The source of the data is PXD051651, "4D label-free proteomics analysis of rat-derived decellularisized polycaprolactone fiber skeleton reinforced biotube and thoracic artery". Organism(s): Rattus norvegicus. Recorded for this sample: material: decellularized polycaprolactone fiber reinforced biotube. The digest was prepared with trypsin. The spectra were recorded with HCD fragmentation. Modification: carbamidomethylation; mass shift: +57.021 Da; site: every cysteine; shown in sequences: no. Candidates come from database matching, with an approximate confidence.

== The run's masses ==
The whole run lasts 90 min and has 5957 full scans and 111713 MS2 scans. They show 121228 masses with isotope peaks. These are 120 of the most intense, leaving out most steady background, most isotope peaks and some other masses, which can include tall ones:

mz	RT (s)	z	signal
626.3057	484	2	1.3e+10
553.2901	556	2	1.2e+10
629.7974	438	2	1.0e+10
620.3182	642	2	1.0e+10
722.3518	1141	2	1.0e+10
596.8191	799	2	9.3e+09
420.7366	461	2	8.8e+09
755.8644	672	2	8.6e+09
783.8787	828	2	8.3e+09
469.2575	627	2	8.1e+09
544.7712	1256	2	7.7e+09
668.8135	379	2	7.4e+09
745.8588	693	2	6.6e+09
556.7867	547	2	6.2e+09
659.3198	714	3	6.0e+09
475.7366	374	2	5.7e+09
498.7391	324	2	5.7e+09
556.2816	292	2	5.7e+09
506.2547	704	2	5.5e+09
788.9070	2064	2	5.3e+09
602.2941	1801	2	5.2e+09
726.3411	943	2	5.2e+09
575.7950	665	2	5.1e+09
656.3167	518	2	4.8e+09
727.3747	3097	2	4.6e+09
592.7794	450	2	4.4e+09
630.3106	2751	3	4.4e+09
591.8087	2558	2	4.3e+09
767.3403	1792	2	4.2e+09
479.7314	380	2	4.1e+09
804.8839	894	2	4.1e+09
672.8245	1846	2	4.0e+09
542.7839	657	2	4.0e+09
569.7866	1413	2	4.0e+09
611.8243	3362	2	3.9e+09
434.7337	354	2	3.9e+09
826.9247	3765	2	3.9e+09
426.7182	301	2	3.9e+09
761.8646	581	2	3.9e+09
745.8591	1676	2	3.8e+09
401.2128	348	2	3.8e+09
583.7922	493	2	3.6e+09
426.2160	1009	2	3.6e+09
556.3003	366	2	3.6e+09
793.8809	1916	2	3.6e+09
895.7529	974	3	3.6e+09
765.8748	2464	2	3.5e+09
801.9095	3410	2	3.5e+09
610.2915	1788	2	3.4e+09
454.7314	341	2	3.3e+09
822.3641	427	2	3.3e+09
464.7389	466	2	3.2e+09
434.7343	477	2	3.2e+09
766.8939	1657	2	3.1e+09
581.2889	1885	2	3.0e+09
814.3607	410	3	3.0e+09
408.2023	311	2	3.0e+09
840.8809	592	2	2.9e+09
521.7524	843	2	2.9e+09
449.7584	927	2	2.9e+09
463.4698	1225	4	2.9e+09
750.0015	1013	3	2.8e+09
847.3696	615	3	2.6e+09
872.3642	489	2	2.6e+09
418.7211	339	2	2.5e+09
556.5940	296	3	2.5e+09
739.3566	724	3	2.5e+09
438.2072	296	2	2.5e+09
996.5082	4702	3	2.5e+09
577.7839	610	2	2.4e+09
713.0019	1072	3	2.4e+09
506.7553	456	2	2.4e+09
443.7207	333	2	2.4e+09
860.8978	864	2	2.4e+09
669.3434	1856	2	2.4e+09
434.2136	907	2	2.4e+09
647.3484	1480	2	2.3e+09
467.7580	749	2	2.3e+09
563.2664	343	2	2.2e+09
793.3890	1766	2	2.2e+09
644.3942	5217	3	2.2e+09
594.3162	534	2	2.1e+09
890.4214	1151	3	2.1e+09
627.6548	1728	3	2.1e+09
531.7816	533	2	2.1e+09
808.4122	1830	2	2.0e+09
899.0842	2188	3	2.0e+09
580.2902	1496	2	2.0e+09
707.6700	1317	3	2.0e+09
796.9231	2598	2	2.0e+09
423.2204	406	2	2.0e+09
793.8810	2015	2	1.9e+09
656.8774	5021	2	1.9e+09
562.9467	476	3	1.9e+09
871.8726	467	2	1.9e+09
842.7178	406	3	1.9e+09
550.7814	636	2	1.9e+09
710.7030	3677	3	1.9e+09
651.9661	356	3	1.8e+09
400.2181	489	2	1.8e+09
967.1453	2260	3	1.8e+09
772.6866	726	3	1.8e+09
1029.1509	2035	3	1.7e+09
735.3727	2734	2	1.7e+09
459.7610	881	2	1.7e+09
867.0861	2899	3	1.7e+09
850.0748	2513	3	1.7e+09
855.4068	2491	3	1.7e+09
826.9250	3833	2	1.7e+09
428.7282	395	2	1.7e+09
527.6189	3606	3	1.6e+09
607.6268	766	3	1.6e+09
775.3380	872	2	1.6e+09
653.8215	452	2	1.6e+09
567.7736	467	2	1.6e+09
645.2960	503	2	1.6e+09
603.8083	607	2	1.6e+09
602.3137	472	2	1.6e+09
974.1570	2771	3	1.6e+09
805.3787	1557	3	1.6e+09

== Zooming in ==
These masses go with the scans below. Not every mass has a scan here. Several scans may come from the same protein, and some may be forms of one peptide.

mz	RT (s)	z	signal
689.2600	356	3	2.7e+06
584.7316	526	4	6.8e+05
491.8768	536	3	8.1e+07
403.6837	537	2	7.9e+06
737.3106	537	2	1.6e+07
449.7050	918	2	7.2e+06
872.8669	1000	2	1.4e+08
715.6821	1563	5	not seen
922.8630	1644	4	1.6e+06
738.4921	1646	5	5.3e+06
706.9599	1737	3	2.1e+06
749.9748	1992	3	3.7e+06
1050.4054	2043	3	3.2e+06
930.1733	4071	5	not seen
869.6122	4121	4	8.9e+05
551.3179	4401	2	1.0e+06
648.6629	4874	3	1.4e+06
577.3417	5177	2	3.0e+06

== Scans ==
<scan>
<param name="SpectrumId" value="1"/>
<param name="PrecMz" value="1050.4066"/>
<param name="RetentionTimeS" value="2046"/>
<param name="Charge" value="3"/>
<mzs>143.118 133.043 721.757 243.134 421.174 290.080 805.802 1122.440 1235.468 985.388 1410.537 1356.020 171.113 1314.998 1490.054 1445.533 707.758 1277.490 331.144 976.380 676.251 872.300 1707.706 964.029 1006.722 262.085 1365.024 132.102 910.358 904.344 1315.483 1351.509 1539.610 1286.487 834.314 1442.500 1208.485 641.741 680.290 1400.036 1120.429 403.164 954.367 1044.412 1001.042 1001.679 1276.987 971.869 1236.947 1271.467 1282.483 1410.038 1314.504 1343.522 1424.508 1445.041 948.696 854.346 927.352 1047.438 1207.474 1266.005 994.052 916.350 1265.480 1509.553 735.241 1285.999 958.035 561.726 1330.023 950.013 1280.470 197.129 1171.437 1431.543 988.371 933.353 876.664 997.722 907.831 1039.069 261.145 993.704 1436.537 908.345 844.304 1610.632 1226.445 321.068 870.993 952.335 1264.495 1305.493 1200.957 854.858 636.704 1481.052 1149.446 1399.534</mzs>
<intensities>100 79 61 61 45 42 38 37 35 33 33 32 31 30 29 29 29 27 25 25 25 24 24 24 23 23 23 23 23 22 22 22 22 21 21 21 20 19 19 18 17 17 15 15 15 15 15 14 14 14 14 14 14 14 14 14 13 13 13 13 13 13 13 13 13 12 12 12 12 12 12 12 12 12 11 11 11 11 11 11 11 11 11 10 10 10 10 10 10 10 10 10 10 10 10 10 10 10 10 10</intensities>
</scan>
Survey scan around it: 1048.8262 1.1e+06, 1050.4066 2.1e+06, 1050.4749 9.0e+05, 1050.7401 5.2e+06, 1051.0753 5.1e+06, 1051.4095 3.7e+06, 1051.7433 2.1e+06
Best hit: AVCCEDHIHCCPAGFQCHTETGTCEL, near certain, 99%
Fragment annotation: 132.102 y1 | 261.145 y2 | 421.174 y3 | 680.290 y6 | 1047.438 y9 | 1207.474 y10 | 1539.610 y13 | 1610.632 y14 | 1707.706 y15 | 854.346 y15++ | 1330.023 y22++ | 1410.038 y23++ | 1490.054 y24++ | 993.704 y24+++ | 171.113 b2 | 331.144 b3 | 735.241 b6 | 872.300 b7 | 985.388 b8 | 1122.440 b9 | 561.726 b9++ | 1282.483 b10 | 641.741 b10++ | 1442.500 b11 | 721.757 b11++ | 805.802 b13++ | 834.314 b14++ | 907.831 b15++ | 971.869 b16++ | 1120.429 b18++ | 1235.468 b20++ | 1285.999 b21++ | 1314.504 b22++ | 1365.024 b23++ | 1445.041 b24++ | 1509.553 b25++ | 243.134 y2-H2O | 403.164 y3-H2O | 1481.052 y24-H2O++ | 1424.508 b11-H2O | 1226.445 b20-H2O++ | 1276.987 b21-H2O++ | 1277.490 b21-NH3++ | 1305.493 b22-H2O++ | 1356.020 b23-H2O++ | 1436.537 b24-NH3++ | 143.118 a2 | 844.304 a7 | 1044.412 precursor-H2O+++ | 262.085 internal-TC | 290.080 internal-CE | 321.068 internal-CC | 133.043 imm C(cam) | 1314.998 b22++ M+1 | 1410.537 y23++ M+1 | 1445.533 b24++ M+1

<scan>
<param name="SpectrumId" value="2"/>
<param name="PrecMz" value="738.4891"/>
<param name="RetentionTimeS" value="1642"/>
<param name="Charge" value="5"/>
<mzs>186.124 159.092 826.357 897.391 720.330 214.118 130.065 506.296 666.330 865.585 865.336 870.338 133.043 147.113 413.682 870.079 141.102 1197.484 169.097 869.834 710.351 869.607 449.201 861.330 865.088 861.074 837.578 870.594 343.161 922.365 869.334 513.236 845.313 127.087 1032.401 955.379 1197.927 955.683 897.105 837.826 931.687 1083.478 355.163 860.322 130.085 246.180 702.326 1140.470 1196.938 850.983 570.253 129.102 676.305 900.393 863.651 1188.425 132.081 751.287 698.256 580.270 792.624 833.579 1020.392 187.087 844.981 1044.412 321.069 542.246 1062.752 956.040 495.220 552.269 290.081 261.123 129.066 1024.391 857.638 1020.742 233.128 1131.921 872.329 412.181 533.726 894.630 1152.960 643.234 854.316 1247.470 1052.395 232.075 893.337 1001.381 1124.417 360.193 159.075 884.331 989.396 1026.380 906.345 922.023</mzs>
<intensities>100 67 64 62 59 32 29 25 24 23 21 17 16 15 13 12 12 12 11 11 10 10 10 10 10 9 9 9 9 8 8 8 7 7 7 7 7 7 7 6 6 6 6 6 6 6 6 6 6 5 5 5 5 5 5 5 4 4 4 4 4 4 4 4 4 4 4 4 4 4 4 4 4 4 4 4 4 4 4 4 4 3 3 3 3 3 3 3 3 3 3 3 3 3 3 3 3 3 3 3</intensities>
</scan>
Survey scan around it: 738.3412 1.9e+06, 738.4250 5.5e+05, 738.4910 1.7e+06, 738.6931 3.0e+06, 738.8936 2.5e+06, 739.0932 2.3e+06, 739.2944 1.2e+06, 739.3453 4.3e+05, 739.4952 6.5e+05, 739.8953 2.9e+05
Best hit: NVECGAGHFCHDNQSCCKDSQGGWACCPYVK, very likely, 90%
Fragment annotation: 147.113 y1 | 246.180 y2 | 506.296 y4 | 666.330 y5 | 826.357 y6 | 413.682 y6++ | 897.391 y7 | 449.201 y7++ | 1083.478 y8 | 542.246 y8++ | 1152.960 y19++ | 906.345 y22+++ | 955.379 y23+++ | 1062.752 y27+++ | 214.118 b2 | 343.161 b3 | 869.334 b23+++ | 129.102 y1-H2O | 130.085 y1-NH3 | 533.726 y8-NH3++ | 186.124 a2 | 129.066 internal-GA | 232.075 internal-AC | 233.128 internal-PY-CO | 261.123 internal-PY | 290.081 internal-EC | 321.069 internal-CC | 360.193 internal-PYV | 133.043 imm C(cam) | 159.092 imm W

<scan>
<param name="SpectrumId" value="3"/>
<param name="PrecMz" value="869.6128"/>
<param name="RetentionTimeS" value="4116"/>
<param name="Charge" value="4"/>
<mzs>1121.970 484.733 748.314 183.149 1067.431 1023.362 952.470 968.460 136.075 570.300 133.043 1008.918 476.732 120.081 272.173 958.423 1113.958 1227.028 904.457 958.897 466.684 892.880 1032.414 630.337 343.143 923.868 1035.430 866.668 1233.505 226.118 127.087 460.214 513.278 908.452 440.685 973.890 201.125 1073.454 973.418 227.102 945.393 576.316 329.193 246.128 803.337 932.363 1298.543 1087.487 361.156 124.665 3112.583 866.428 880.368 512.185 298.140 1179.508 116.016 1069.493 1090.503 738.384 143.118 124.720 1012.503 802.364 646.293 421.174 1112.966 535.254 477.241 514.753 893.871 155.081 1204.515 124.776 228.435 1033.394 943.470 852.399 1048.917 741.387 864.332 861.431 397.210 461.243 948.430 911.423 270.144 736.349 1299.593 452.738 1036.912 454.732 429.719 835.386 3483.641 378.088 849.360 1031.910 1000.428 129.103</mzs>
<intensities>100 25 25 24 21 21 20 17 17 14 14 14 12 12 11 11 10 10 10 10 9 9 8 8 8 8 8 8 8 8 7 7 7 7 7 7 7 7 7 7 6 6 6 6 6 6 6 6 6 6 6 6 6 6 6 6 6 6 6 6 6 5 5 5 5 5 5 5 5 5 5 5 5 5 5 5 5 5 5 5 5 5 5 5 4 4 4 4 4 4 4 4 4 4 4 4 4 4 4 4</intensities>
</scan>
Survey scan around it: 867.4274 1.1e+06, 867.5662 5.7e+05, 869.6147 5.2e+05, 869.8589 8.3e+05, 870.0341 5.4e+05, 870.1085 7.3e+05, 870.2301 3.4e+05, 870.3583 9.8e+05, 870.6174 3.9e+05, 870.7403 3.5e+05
Best hit: LSSGDWGCCPIPEAVCCLDHQHCCPQGFK, very likely, 90%
Fragment annotation: 576.316 y5 | 736.349 y6 | 1298.543 y10 | 923.868 y14++ | 973.418 y15++ | 1008.918 y16++ | 1073.454 y17++ | 1121.970 y18++ | 748.314 y18+++ | 1227.028 y20++ | 201.125 b2 | 646.293 b6 | 1023.362 b9 | 1233.505 b11 | 129.103 y1-H2O | 1112.966 y18-H2O++ | 270.144 b3-H2O | 298.140 internal-PEA | 378.088 internal-GCC | 397.210 internal-PEAV | 120.081 imm F | 133.043 imm C(cam)

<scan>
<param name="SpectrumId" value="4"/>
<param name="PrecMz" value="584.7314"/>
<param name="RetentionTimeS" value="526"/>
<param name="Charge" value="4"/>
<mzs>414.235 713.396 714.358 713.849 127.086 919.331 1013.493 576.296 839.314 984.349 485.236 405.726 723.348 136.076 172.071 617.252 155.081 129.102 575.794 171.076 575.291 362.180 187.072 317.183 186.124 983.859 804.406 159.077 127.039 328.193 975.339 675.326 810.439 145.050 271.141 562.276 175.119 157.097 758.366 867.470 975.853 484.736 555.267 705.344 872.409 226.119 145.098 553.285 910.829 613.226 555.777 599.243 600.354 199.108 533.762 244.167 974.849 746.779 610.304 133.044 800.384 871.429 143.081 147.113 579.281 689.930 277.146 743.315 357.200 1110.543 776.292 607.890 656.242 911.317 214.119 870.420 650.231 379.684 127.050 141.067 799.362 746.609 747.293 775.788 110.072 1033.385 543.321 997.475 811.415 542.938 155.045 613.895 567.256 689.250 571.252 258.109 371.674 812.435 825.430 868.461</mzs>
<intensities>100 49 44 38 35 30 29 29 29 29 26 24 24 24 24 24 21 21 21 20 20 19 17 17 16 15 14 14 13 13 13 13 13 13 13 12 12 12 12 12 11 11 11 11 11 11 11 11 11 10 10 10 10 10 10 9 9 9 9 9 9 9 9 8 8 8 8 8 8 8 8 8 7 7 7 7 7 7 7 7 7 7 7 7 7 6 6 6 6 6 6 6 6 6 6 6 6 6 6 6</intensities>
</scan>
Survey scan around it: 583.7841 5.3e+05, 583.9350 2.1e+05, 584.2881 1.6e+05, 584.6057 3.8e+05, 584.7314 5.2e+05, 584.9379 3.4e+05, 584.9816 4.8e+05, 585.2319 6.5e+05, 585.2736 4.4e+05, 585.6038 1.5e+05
Best hit: VGNVECGAGHFCHDNQSCCK, very likely, 90%
Fragment annotation: 147.113 y1 | 911.317 y7 | 746.779 y11++ | 839.314 y14++ | 919.331 y15++ | 613.226 y15+++ | 983.859 y16++ | 656.242 y16+++ | 1033.385 y17++ | 689.250 y17+++ | 157.097 b2 | 271.141 b3 | 910.829 y15-NH3++ | 974.849 y16-H2O++ | 975.339 y16-NH3++ | 129.102 a2 | 110.072 imm H | 133.044 imm C(cam)

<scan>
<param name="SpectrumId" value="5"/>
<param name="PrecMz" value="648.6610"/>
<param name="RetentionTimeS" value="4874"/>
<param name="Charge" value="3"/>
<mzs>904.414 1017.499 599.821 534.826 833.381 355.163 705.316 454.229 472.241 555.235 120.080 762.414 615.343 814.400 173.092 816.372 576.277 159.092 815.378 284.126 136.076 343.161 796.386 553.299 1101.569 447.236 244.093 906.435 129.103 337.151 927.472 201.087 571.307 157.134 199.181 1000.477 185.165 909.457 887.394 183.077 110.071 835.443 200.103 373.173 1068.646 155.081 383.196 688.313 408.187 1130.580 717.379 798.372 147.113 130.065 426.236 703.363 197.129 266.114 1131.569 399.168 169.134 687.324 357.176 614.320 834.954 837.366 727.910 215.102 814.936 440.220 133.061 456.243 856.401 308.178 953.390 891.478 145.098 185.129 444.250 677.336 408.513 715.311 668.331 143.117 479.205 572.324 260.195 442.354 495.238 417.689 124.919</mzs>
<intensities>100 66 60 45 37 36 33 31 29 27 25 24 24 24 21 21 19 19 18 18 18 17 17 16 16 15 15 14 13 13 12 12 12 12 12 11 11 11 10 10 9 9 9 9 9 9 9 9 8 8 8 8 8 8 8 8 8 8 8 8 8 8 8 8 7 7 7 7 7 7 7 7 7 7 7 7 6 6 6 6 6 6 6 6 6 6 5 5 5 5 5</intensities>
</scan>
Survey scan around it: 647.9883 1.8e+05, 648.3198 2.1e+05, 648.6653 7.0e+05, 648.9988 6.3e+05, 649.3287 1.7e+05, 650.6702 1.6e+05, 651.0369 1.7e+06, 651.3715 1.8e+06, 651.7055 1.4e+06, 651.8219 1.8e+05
Best hit: EATAVVDQILAQEENWK, near certain, 99%
Fragment annotation: 147.113 y1 | 447.236 y3 | 576.277 y4 | 705.316 y5 | 833.381 y6 | 904.414 y7 | 1017.499 y8 | 1130.580 y9 | 201.087 b2 | 373.173 b4 | 472.241 b5 | 571.307 b6 | 814.400 b8 | 927.472 b9 | 129.103 y1-H2O | 815.378 y6-H2O | 408.187 y6-H2O++ | 887.394 y7-NH3 | 1000.477 y8-NH3 | 183.077 b2-H2O | 284.126 b3-H2O | 355.163 b4-H2O | 454.229 b5-H2O | 553.299 b6-H2O | 668.331 b7-H2O | 796.386 b8-H2O | 909.457 b9-H2O | 173.092 a2 | 157.134 internal-LA-CO | 185.129 internal-LA | 200.103 internal-AQ | 215.102 internal-VD | 244.093 internal-DQ | 343.161 internal-VDQ | 357.176 internal-DQI | 456.243 internal-VDQI | 159.092 imm W

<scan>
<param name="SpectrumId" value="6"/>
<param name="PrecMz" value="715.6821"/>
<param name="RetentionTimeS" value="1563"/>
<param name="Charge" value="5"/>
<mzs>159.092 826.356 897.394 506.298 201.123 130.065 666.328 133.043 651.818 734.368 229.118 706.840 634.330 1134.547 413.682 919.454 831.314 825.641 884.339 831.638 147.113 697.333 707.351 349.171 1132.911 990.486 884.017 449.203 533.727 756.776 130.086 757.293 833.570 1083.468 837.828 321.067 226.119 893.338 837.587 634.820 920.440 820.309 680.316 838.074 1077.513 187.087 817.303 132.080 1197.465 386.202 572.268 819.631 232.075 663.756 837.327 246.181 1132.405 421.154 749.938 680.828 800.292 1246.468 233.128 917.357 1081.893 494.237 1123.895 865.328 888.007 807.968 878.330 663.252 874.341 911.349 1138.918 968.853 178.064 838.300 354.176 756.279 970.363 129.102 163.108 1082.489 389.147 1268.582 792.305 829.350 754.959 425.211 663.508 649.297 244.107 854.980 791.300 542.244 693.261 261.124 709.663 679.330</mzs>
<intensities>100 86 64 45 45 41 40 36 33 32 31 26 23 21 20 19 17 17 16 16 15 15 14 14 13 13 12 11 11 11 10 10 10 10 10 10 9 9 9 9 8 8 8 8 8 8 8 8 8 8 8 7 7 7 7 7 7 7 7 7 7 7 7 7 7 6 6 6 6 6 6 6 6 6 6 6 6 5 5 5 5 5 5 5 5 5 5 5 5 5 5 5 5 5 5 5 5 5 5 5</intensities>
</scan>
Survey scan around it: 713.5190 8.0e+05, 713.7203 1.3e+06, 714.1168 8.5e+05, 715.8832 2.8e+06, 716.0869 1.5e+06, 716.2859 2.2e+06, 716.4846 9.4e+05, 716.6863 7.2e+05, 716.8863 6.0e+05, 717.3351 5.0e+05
Compared with scan 2, this peptide measures about 114.03 Da lighter. Shared peaks include scan 2's y4, y5, y6, y6++, y7, y7++, y8 and y8++. Moved by the same mass, divided by the ion's charge: that scan's b23+++ to 831.314 (b22+++ here).
Best hit: VECGAGHFCHDNQSCCKDSQGGWACCPYVK, very likely, 90%
Fragment annotation: 147.113 y1 | 246.181 y2 | 506.298 y4 | 666.328 y5 | 826.356 y6 | 413.682 y6++ | 897.394 y7 | 449.203 y7++ | 1083.468 y8 | 542.244 y8++ | 229.118 b2 | 389.147 b3 | 1081.893 b18++ | 1246.468 b22++ | 831.314 b22+++ | 893.338 b23+++ | 970.363 b25+++ | 129.102 y1-H2O | 130.086 y1-NH3 | 649.297 y5-NH3 | 533.727 y8-NH3++ | 791.300 b14-H2O++ | 201.123 a2 | 232.075 internal-AC | 233.128 internal-PY-CO | 244.107 internal-GW | 261.124 internal-PY | 321.067 internal-CC | 421.154 internal-CPY | 133.043 imm C(cam) | 159.092 imm W

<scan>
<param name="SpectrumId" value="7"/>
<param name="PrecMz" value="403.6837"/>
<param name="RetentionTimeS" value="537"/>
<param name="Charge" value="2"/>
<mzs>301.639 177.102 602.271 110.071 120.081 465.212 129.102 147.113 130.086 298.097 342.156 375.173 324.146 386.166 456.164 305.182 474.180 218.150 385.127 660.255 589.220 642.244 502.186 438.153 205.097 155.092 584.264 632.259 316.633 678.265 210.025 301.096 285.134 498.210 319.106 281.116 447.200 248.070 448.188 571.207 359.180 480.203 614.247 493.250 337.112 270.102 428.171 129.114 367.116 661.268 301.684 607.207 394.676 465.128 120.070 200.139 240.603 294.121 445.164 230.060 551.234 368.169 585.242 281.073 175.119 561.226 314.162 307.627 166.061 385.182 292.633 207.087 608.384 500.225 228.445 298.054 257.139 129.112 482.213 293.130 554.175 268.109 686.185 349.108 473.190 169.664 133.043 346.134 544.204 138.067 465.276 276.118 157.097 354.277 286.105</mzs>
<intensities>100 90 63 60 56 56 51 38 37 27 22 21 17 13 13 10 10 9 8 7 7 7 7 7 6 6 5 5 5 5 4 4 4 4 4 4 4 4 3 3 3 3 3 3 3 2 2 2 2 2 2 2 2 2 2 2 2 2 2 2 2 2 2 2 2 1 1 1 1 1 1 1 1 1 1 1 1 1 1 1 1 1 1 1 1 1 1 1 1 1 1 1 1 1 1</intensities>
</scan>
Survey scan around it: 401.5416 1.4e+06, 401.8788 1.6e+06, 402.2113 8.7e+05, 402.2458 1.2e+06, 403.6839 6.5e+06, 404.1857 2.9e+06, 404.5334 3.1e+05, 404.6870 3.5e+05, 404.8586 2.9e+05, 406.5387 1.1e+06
Best hit: GFHCSAK, near certain, 99%
Fragment annotation: 147.113 y1 | 218.150 y2 | 305.182 y3 | 465.212 y4 | 602.271 y5 | 301.639 y5++ | 375.173 y6++ | 205.097 b2 | 342.156 b3 | 502.186 b4 | 589.220 b5 | 660.255 b6 | 129.102 y1-H2O | 130.086 y1-NH3 | 200.139 y2-H2O | 447.200 y4-H2O | 448.188 y4-NH3 | 584.264 y5-H2O | 585.242 y5-NH3 | 292.633 y5-H2O++ | 324.146 b3-H2O | 571.207 b5-H2O | 286.105 b5-H2O++ | 642.244 b6-H2O | 177.102 a2 | 314.162 a3 | 561.226 a5 | 632.259 a6 | 394.676 precursor-H2O++ | 230.060 internal-CS-H2O | 248.070 internal-CS | 257.139 internal-FH-CO | 270.102 internal-HC-CO | 285.134 internal-FH | 298.097 internal-HC | 301.096 internal-CSA-H2O | 319.106 internal-CSA | 367.116 internal-HCS-H2O | 385.127 internal-HCS | 445.164 internal-FHC | 456.164 internal-HCSA | 110.071 imm H | 120.081 imm F | 133.043 imm C(cam)

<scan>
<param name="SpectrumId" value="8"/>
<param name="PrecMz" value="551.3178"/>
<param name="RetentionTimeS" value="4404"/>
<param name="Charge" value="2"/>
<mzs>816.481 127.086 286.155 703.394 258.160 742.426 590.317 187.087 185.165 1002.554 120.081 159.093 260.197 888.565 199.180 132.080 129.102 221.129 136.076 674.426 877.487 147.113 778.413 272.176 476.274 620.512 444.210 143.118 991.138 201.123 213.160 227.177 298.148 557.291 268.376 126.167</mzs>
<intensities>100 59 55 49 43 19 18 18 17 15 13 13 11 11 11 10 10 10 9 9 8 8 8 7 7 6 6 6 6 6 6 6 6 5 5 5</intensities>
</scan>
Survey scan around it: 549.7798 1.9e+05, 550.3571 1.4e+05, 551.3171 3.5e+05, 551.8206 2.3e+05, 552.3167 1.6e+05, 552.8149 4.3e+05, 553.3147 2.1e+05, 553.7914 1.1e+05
Best hit: VWILNTDLK, near certain, 99%
Fragment annotation: 147.113 y1 | 260.197 y2 | 476.274 y4 | 590.317 y5 | 703.394 y6 | 816.481 y7 | 1002.554 y8 | 286.155 b2 | 129.102 y1-H2O | 258.160 a2 | 199.180 internal-IL-CO | 227.177 internal-IL | 444.210 internal-LNTD | 159.093 imm W

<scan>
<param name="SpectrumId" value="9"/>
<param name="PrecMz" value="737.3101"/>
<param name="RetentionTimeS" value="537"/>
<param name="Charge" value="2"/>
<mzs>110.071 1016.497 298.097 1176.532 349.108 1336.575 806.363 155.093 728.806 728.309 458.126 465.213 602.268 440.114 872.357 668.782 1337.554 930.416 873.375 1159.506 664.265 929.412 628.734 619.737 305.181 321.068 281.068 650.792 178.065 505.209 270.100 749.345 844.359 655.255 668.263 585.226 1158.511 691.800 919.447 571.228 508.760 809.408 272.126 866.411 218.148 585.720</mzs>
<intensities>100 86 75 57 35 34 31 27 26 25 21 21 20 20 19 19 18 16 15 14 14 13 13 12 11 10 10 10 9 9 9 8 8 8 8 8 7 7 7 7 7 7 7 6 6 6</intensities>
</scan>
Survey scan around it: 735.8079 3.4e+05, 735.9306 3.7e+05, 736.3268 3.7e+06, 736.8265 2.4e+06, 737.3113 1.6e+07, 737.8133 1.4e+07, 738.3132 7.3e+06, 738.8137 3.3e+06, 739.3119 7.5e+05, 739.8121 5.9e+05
Against scan 7, the neutral mass is about 667.25 Da heavier. The two peak together, so the shorter may have broken off the longer in the ion source. Shared peaks include that scan's y2, y3, y4 and y5. Shifted by that mass: scan 7's b2 to 872.357 (b7 here).
Best hit: HCCPIGFHCSAK, near certain, 99%
Fragment annotation: 218.148 y2 | 305.181 y3 | 465.213 y4 | 602.268 y5 | 749.345 y6 | 806.363 y7 | 919.447 y8 | 1016.497 y9 | 508.760 y9++ | 1176.532 y10 | 1336.575 y11 | 668.782 y11++ | 298.097 b2 | 458.126 b3 | 668.263 b5 | 872.357 b7 | 505.209 b8++ | 585.226 b9++ | 628.734 b10++ | 664.265 b11++ | 1158.511 y10-H2O | 1159.506 y10-NH3 | 440.114 b3-H2O | 619.737 b10-H2O++ | 655.255 b11-H2O++ | 270.100 a2 | 844.359 a7 | 728.309 precursor-H2O++ | 728.806 precursor-NH3++ | 321.068 internal-CC | 110.071 imm H

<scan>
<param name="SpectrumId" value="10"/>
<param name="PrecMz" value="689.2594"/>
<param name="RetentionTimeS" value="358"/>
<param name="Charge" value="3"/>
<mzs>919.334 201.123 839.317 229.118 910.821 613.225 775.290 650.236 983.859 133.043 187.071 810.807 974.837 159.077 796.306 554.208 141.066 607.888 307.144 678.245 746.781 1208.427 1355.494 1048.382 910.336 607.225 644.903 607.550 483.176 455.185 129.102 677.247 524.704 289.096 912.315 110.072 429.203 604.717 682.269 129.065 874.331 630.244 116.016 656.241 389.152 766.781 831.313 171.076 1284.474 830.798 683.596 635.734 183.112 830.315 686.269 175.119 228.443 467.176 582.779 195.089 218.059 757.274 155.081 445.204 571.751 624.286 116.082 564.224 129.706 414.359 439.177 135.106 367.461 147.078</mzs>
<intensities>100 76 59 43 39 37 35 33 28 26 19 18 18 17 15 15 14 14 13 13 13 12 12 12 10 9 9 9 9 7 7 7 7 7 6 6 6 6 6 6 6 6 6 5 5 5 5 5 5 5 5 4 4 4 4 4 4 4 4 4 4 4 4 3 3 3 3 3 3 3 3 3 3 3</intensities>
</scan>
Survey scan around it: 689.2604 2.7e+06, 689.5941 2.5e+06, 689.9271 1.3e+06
Compared with scan 4, this peptide measures about 270.14 Da lighter. Shared peaks include that scan's y11++, y14++, y15++, y15+++, y16++ and y16+++.
Best hit: VECGAGHFCHDNQSCCK, near certain, 99%
Fragment annotation: 307.144 y2 | 467.176 y3 | 554.208 y4 | 682.269 y5 | 796.306 y6 | 1048.382 y8 | 524.704 y8++ | 1208.427 y9 | 604.717 y9++ | 1355.494 y10 | 678.245 y10++ | 746.781 y11++ | 775.290 y12++ | 810.807 y13++ | 839.317 y14++ | 919.334 y15++ | 613.225 y15+++ | 983.859 y16++ | 656.241 y16+++ | 229.118 b2 | 389.152 b3 | 635.734 b11++ | 129.102 y1-H2O | 766.781 y12-NH3++ | 830.315 y14-H2O++ | 830.798 y14-NH3++ | 910.336 y15-H2O++ | 910.821 y15-NH3++ | 201.123 a2 | 683.596 precursor-NH3+++ | 129.065 internal-GA | 195.089 internal-GH | 218.059 internal-CG | 289.096 internal-CGA | 110.072 imm H | 133.043 imm C(cam)

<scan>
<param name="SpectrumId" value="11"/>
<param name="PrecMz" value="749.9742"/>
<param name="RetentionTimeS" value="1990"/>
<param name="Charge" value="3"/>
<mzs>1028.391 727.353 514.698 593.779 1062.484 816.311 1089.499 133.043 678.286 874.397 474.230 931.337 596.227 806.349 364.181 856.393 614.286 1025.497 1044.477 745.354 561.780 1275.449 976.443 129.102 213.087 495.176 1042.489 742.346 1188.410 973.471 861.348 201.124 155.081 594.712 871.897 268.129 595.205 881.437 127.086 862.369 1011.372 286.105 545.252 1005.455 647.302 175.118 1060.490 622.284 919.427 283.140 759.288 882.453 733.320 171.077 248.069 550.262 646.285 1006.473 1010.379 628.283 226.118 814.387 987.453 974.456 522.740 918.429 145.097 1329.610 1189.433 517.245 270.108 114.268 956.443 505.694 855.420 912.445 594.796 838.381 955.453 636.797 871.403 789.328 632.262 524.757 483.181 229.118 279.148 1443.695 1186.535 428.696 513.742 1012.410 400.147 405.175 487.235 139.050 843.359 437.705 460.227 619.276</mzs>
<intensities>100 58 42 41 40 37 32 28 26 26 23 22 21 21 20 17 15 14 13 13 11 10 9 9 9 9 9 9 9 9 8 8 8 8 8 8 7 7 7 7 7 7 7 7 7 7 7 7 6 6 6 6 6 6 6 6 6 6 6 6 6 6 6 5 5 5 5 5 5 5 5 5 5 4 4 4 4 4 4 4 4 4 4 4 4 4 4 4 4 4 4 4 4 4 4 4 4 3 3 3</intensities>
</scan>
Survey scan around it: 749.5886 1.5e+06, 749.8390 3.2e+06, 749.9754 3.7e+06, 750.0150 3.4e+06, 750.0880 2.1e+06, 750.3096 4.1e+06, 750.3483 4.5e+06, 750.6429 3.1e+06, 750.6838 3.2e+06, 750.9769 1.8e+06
Best hit: EVKCDLEVSCPDGYTCCR, near certain, 99%
Fragment annotation: 175.118 y1 | 495.176 y3 | 596.227 y4 | 759.288 y5 | 816.311 y6 | 931.337 y7 | 1028.391 y8 | 514.698 y8++ | 1188.410 y9 | 594.712 y9++ | 1275.449 y10 | 229.118 b2 | 517.245 b4 | 632.262 b5 | 745.354 b6 | 874.397 b7 | 437.705 b7++ | 973.471 b8 | 487.235 b8++ | 1060.490 b9 | 400.147 y6-NH3++ | 1010.379 y8-H2O | 1011.372 y8-NH3 | 505.694 y8-H2O++ | 856.393 b7-H2O | 428.696 b7-H2O++ | 955.453 b8-H2O | 956.443 b8-NH3 | 1042.489 b9-H2O | 201.124 a2 | 213.087 internal-PD | 248.069 internal-SC | 270.108 internal-PDG | 133.043 imm C(cam)

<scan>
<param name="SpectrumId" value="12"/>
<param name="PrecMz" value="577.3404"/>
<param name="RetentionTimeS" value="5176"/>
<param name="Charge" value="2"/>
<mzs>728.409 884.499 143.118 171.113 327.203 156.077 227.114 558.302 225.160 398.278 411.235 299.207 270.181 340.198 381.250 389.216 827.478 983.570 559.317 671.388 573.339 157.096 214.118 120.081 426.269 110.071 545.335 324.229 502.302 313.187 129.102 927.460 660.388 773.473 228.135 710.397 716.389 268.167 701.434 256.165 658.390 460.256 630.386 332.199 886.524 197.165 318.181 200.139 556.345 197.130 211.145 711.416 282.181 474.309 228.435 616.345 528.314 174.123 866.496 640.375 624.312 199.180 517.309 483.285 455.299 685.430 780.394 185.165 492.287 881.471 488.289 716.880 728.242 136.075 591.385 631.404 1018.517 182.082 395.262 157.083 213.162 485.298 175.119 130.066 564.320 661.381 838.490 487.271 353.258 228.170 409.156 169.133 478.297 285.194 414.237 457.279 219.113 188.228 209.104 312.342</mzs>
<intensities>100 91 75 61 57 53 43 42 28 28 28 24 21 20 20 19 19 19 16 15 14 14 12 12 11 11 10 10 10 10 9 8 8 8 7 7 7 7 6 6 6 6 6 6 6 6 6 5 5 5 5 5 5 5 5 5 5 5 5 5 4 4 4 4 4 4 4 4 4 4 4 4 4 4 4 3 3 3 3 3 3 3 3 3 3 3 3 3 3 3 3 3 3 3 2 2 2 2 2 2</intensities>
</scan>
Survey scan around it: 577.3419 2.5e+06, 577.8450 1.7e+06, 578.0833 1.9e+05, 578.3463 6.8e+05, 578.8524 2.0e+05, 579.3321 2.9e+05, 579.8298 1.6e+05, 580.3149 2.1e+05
Best hit: GLVGVGLFALAH, near certain, 99%
Fragment annotation: 156.077 y1 | 227.114 y2 | 340.198 y3 | 411.235 y4 | 558.302 y5 | 671.388 y6 | 728.409 y7 | 827.478 y8 | 884.499 y9 | 983.570 y10 | 492.287 y10++ | 171.113 b2 | 270.181 b3 | 327.203 b4 | 426.269 b5 | 209.104 y2-H2O | 143.118 a2 | 299.207 a4 | 398.278 a5 | 129.102 internal-VG-CO | 157.096 internal-VG | 185.165 internal-LV-CO | 213.162 internal-LV | 214.118 internal-GVG | 219.113 internal-FA | 256.165 internal-VGV | 313.187 internal-VGVG | 318.181 internal-GLF | 332.199 internal-LFA | 389.216 internal-GLFA | 110.071 imm H | 120.081 imm F

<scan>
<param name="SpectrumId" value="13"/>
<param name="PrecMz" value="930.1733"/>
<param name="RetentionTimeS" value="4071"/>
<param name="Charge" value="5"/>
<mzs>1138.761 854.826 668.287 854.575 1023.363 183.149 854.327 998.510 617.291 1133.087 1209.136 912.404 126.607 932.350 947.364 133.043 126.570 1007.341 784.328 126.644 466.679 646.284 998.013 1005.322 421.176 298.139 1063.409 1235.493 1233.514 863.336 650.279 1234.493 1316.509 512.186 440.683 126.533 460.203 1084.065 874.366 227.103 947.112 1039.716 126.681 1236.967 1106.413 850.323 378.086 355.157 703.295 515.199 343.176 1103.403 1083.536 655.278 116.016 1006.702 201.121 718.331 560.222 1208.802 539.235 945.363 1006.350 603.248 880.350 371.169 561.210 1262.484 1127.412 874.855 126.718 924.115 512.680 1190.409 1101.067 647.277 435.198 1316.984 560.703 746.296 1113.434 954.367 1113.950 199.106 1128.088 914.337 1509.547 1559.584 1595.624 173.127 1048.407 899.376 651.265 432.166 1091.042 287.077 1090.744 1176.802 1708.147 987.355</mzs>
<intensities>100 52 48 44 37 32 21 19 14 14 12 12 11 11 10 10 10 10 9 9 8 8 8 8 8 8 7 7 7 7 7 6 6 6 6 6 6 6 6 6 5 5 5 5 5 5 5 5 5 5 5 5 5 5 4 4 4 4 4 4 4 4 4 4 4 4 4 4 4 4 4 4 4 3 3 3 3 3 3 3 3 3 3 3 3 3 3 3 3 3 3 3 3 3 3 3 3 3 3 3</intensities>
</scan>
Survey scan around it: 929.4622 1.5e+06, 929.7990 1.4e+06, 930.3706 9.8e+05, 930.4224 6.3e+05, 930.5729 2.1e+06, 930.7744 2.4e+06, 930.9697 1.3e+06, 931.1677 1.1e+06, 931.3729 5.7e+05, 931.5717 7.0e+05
Against scan 3, this peptide measures about 1171.41 Da heavier. The peaks in common include scan 3's b2, b6, b9 and b11. Shifted by that mass, divided by the ion's charge: scan 3's y14++ to 1509.547 (y23++ here), y18+++ to 1138.761 (y27+++ here).
Best hit: LSSGDWGCCPIPEAVCCLDHQHCCPQGFKCMDEGYCQK, very likely, 90%
Fragment annotation: 435.198 y3 | 655.278 y5 | 784.328 y6 | 1190.409 y9 | 874.366 y14++ | 954.367 y15++ | 1235.493 y19++ | 1509.547 y23++ | 1006.702 y23+++ | 1039.716 y24+++ | 1063.409 y25+++ | 1106.413 y26+++ | 1138.761 y27+++ | 1208.802 y29+++ | 201.121 b2 | 460.203 b5 | 646.284 b6 | 703.295 b7 | 863.336 b8 | 1023.363 b9 | 1233.514 b11 | 945.363 y15-H2O++ | 173.127 a2 | 298.139 internal-PEA | 371.169 internal-CPI | 378.086 internal-GCC | 718.331 internal-PQGFKC | 133.043 imm C(cam) | 1209.136 y29+++ M+1

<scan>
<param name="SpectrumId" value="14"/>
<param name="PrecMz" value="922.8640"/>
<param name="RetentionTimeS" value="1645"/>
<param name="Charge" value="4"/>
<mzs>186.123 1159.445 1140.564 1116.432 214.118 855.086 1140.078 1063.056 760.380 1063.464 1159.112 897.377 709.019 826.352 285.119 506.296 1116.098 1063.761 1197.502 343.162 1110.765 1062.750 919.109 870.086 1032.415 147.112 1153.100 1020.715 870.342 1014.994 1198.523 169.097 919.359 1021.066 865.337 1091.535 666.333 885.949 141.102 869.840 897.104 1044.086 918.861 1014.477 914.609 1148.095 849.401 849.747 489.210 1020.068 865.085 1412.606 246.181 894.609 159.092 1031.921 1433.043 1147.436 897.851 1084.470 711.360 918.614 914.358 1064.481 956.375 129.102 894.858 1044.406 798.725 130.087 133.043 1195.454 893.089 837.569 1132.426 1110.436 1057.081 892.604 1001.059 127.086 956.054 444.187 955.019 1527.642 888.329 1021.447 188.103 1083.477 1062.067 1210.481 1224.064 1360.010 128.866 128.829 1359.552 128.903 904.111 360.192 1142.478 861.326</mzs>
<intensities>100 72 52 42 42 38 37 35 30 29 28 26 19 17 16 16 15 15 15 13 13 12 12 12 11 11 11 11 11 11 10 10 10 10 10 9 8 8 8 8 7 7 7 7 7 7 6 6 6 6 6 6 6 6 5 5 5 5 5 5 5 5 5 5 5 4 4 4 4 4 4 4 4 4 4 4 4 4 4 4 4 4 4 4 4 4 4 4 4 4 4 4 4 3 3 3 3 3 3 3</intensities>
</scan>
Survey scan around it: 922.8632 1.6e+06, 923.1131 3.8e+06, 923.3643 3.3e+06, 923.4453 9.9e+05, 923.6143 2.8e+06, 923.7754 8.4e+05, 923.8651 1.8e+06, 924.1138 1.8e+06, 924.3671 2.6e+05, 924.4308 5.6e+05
Same neutral mass as scan 2, in a different charge state and at about the same time. Shared peaks include scan 2's b3, y1, y2, y4, y5, y6, y8 and y27+++.
Best hit: NVECGAGHFCHDNQSCCKDSQGGWACCPYVK, near certain, 99%
Fragment annotation: 147.112 y1 | 246.181 y2 | 506.296 y4 | 666.333 y5 | 826.352 y6 | 1083.477 y8 | 1197.502 y10 | 1412.606 y12 | 1527.642 y13 | 1031.921 y17++ | 1210.481 y20++ | 1001.059 y24+++ | 1020.068 y25+++ | 1062.750 y27+++ | 1116.098 y28+++ | 1159.112 y29+++ | 214.118 b2 | 343.162 b3 | 1132.426 b10 | 955.019 b25+++ | 129.102 y1-H2O | 130.087 y1-NH3 | 186.123 a2 | 918.614 precursor-NH3++++ | 360.192 internal-PYV | 133.043 imm C(cam) | 159.092 imm W | 918.861 precursor-NH3++++ M+1 | 919.109 precursor-NH3++++ M+2 | 919.359 precursor-NH3++++ M+3 | 1032.415 y17++ M+1 | 1116.432 y28+++ M+1 | 1159.445 y29+++ M+1

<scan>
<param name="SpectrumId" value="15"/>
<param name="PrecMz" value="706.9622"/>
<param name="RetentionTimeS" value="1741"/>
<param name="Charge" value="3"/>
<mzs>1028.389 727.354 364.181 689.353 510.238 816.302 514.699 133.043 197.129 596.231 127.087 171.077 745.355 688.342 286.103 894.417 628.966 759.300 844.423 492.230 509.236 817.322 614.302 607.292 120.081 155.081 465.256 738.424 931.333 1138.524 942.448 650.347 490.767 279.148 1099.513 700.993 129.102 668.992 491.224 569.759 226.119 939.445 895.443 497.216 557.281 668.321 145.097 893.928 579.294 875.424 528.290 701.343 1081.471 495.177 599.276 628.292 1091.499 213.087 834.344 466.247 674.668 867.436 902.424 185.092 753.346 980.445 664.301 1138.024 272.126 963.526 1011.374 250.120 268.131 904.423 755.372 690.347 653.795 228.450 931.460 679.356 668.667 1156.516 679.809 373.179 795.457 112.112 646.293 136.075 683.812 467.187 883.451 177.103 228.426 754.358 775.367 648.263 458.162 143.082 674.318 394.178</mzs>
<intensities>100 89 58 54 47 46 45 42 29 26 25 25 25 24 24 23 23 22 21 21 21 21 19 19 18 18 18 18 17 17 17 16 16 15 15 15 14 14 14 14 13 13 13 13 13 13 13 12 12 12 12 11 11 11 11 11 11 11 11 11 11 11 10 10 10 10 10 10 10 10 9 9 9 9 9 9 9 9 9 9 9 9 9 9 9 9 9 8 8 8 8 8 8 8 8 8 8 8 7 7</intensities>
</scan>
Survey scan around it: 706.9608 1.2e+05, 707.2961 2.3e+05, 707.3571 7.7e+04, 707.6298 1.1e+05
Against scan 11, the neutral mass is about 129.04 Da lighter. The peaks in common include scan 11's y3, y4, y5, y6, y7, y8 and y8++. Moved by the same mass, divided by the ion's charge: scan 11's b7 to 745.355 (b6 here), b7++ to 373.179 (b6++ here), b8 to 844.423 (b7 here), b9 to 931.460 (b8 here).
Best hit: VKCDLEVSCPDGYTCCR, near certain, 99%
Fragment annotation: 495.177 y3 | 596.231 y4 | 759.300 y5 | 816.302 y6 | 931.333 y7 | 1028.389 y8 | 514.699 y8++ | 745.355 b6 | 373.179 b6++ | 844.423 b7 | 931.460 b8 | 1091.499 b9 | 1011.374 y8-NH3 | 599.276 b5-NH3 | 727.354 b6-H2O | 364.181 b6-H2O++ | 133.043 imm C(cam) | 136.075 imm Y

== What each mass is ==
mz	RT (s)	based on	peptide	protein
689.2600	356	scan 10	VECGAGHFCHDNQSCCK	Grn
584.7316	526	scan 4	VGNVECGAGHFCHDNQSCCK	Grn
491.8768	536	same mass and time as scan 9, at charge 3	HCCPIGFHCSAK	Grn
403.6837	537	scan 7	GFHCSAK	Grn
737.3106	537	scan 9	HCCPIGFHCSAK	Grn
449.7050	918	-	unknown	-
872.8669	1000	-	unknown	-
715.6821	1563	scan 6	VECGAGHFCHDNQSCCKDSQGGWACCPYVK	Grn
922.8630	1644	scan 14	NVECGAGHFCHDNQSCCKDSQGGWACCPYVK	Grn
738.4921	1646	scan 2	NVECGAGHFCHDNQSCCKDSQGGWACCPYVK	Grn
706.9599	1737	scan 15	VKCDLEVSCPDGYTCCR	Grn
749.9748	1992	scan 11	EVKCDLEVSCPDGYTCCR	Grn
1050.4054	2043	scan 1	AVCCEDHIHCCPAGFQCHTETGTCEL	Grn
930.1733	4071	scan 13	LSSGDWGCCPIPEAVCCLDHQHCCPQGFKCMDEGYCQK	a variant or close relative of Grn
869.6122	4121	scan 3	LSSGDWGCCPIPEAVCCLDHQHCCPQGFK	a variant or close relative of Grn
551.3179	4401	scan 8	VWILNTDLK	Stard3
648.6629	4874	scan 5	EATAVVDQILAQEENWK	Stard3
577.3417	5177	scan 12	GLVGVGLFALAH	Mmgt1

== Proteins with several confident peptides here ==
- Scans 1, 2, 3, 4, 6, 7, 9, 10, 11, 13, 14 and 15: 11 peptides of Progranulin (Grn, P23785) or of its close relatives.
- Scans 5 and 8: 2 peptides of StAR-related lipid transfer protein 3 (Stard3, A0A9K3Y7H2). These scans cover residues 245-261 and 404-412 of its 446 residues.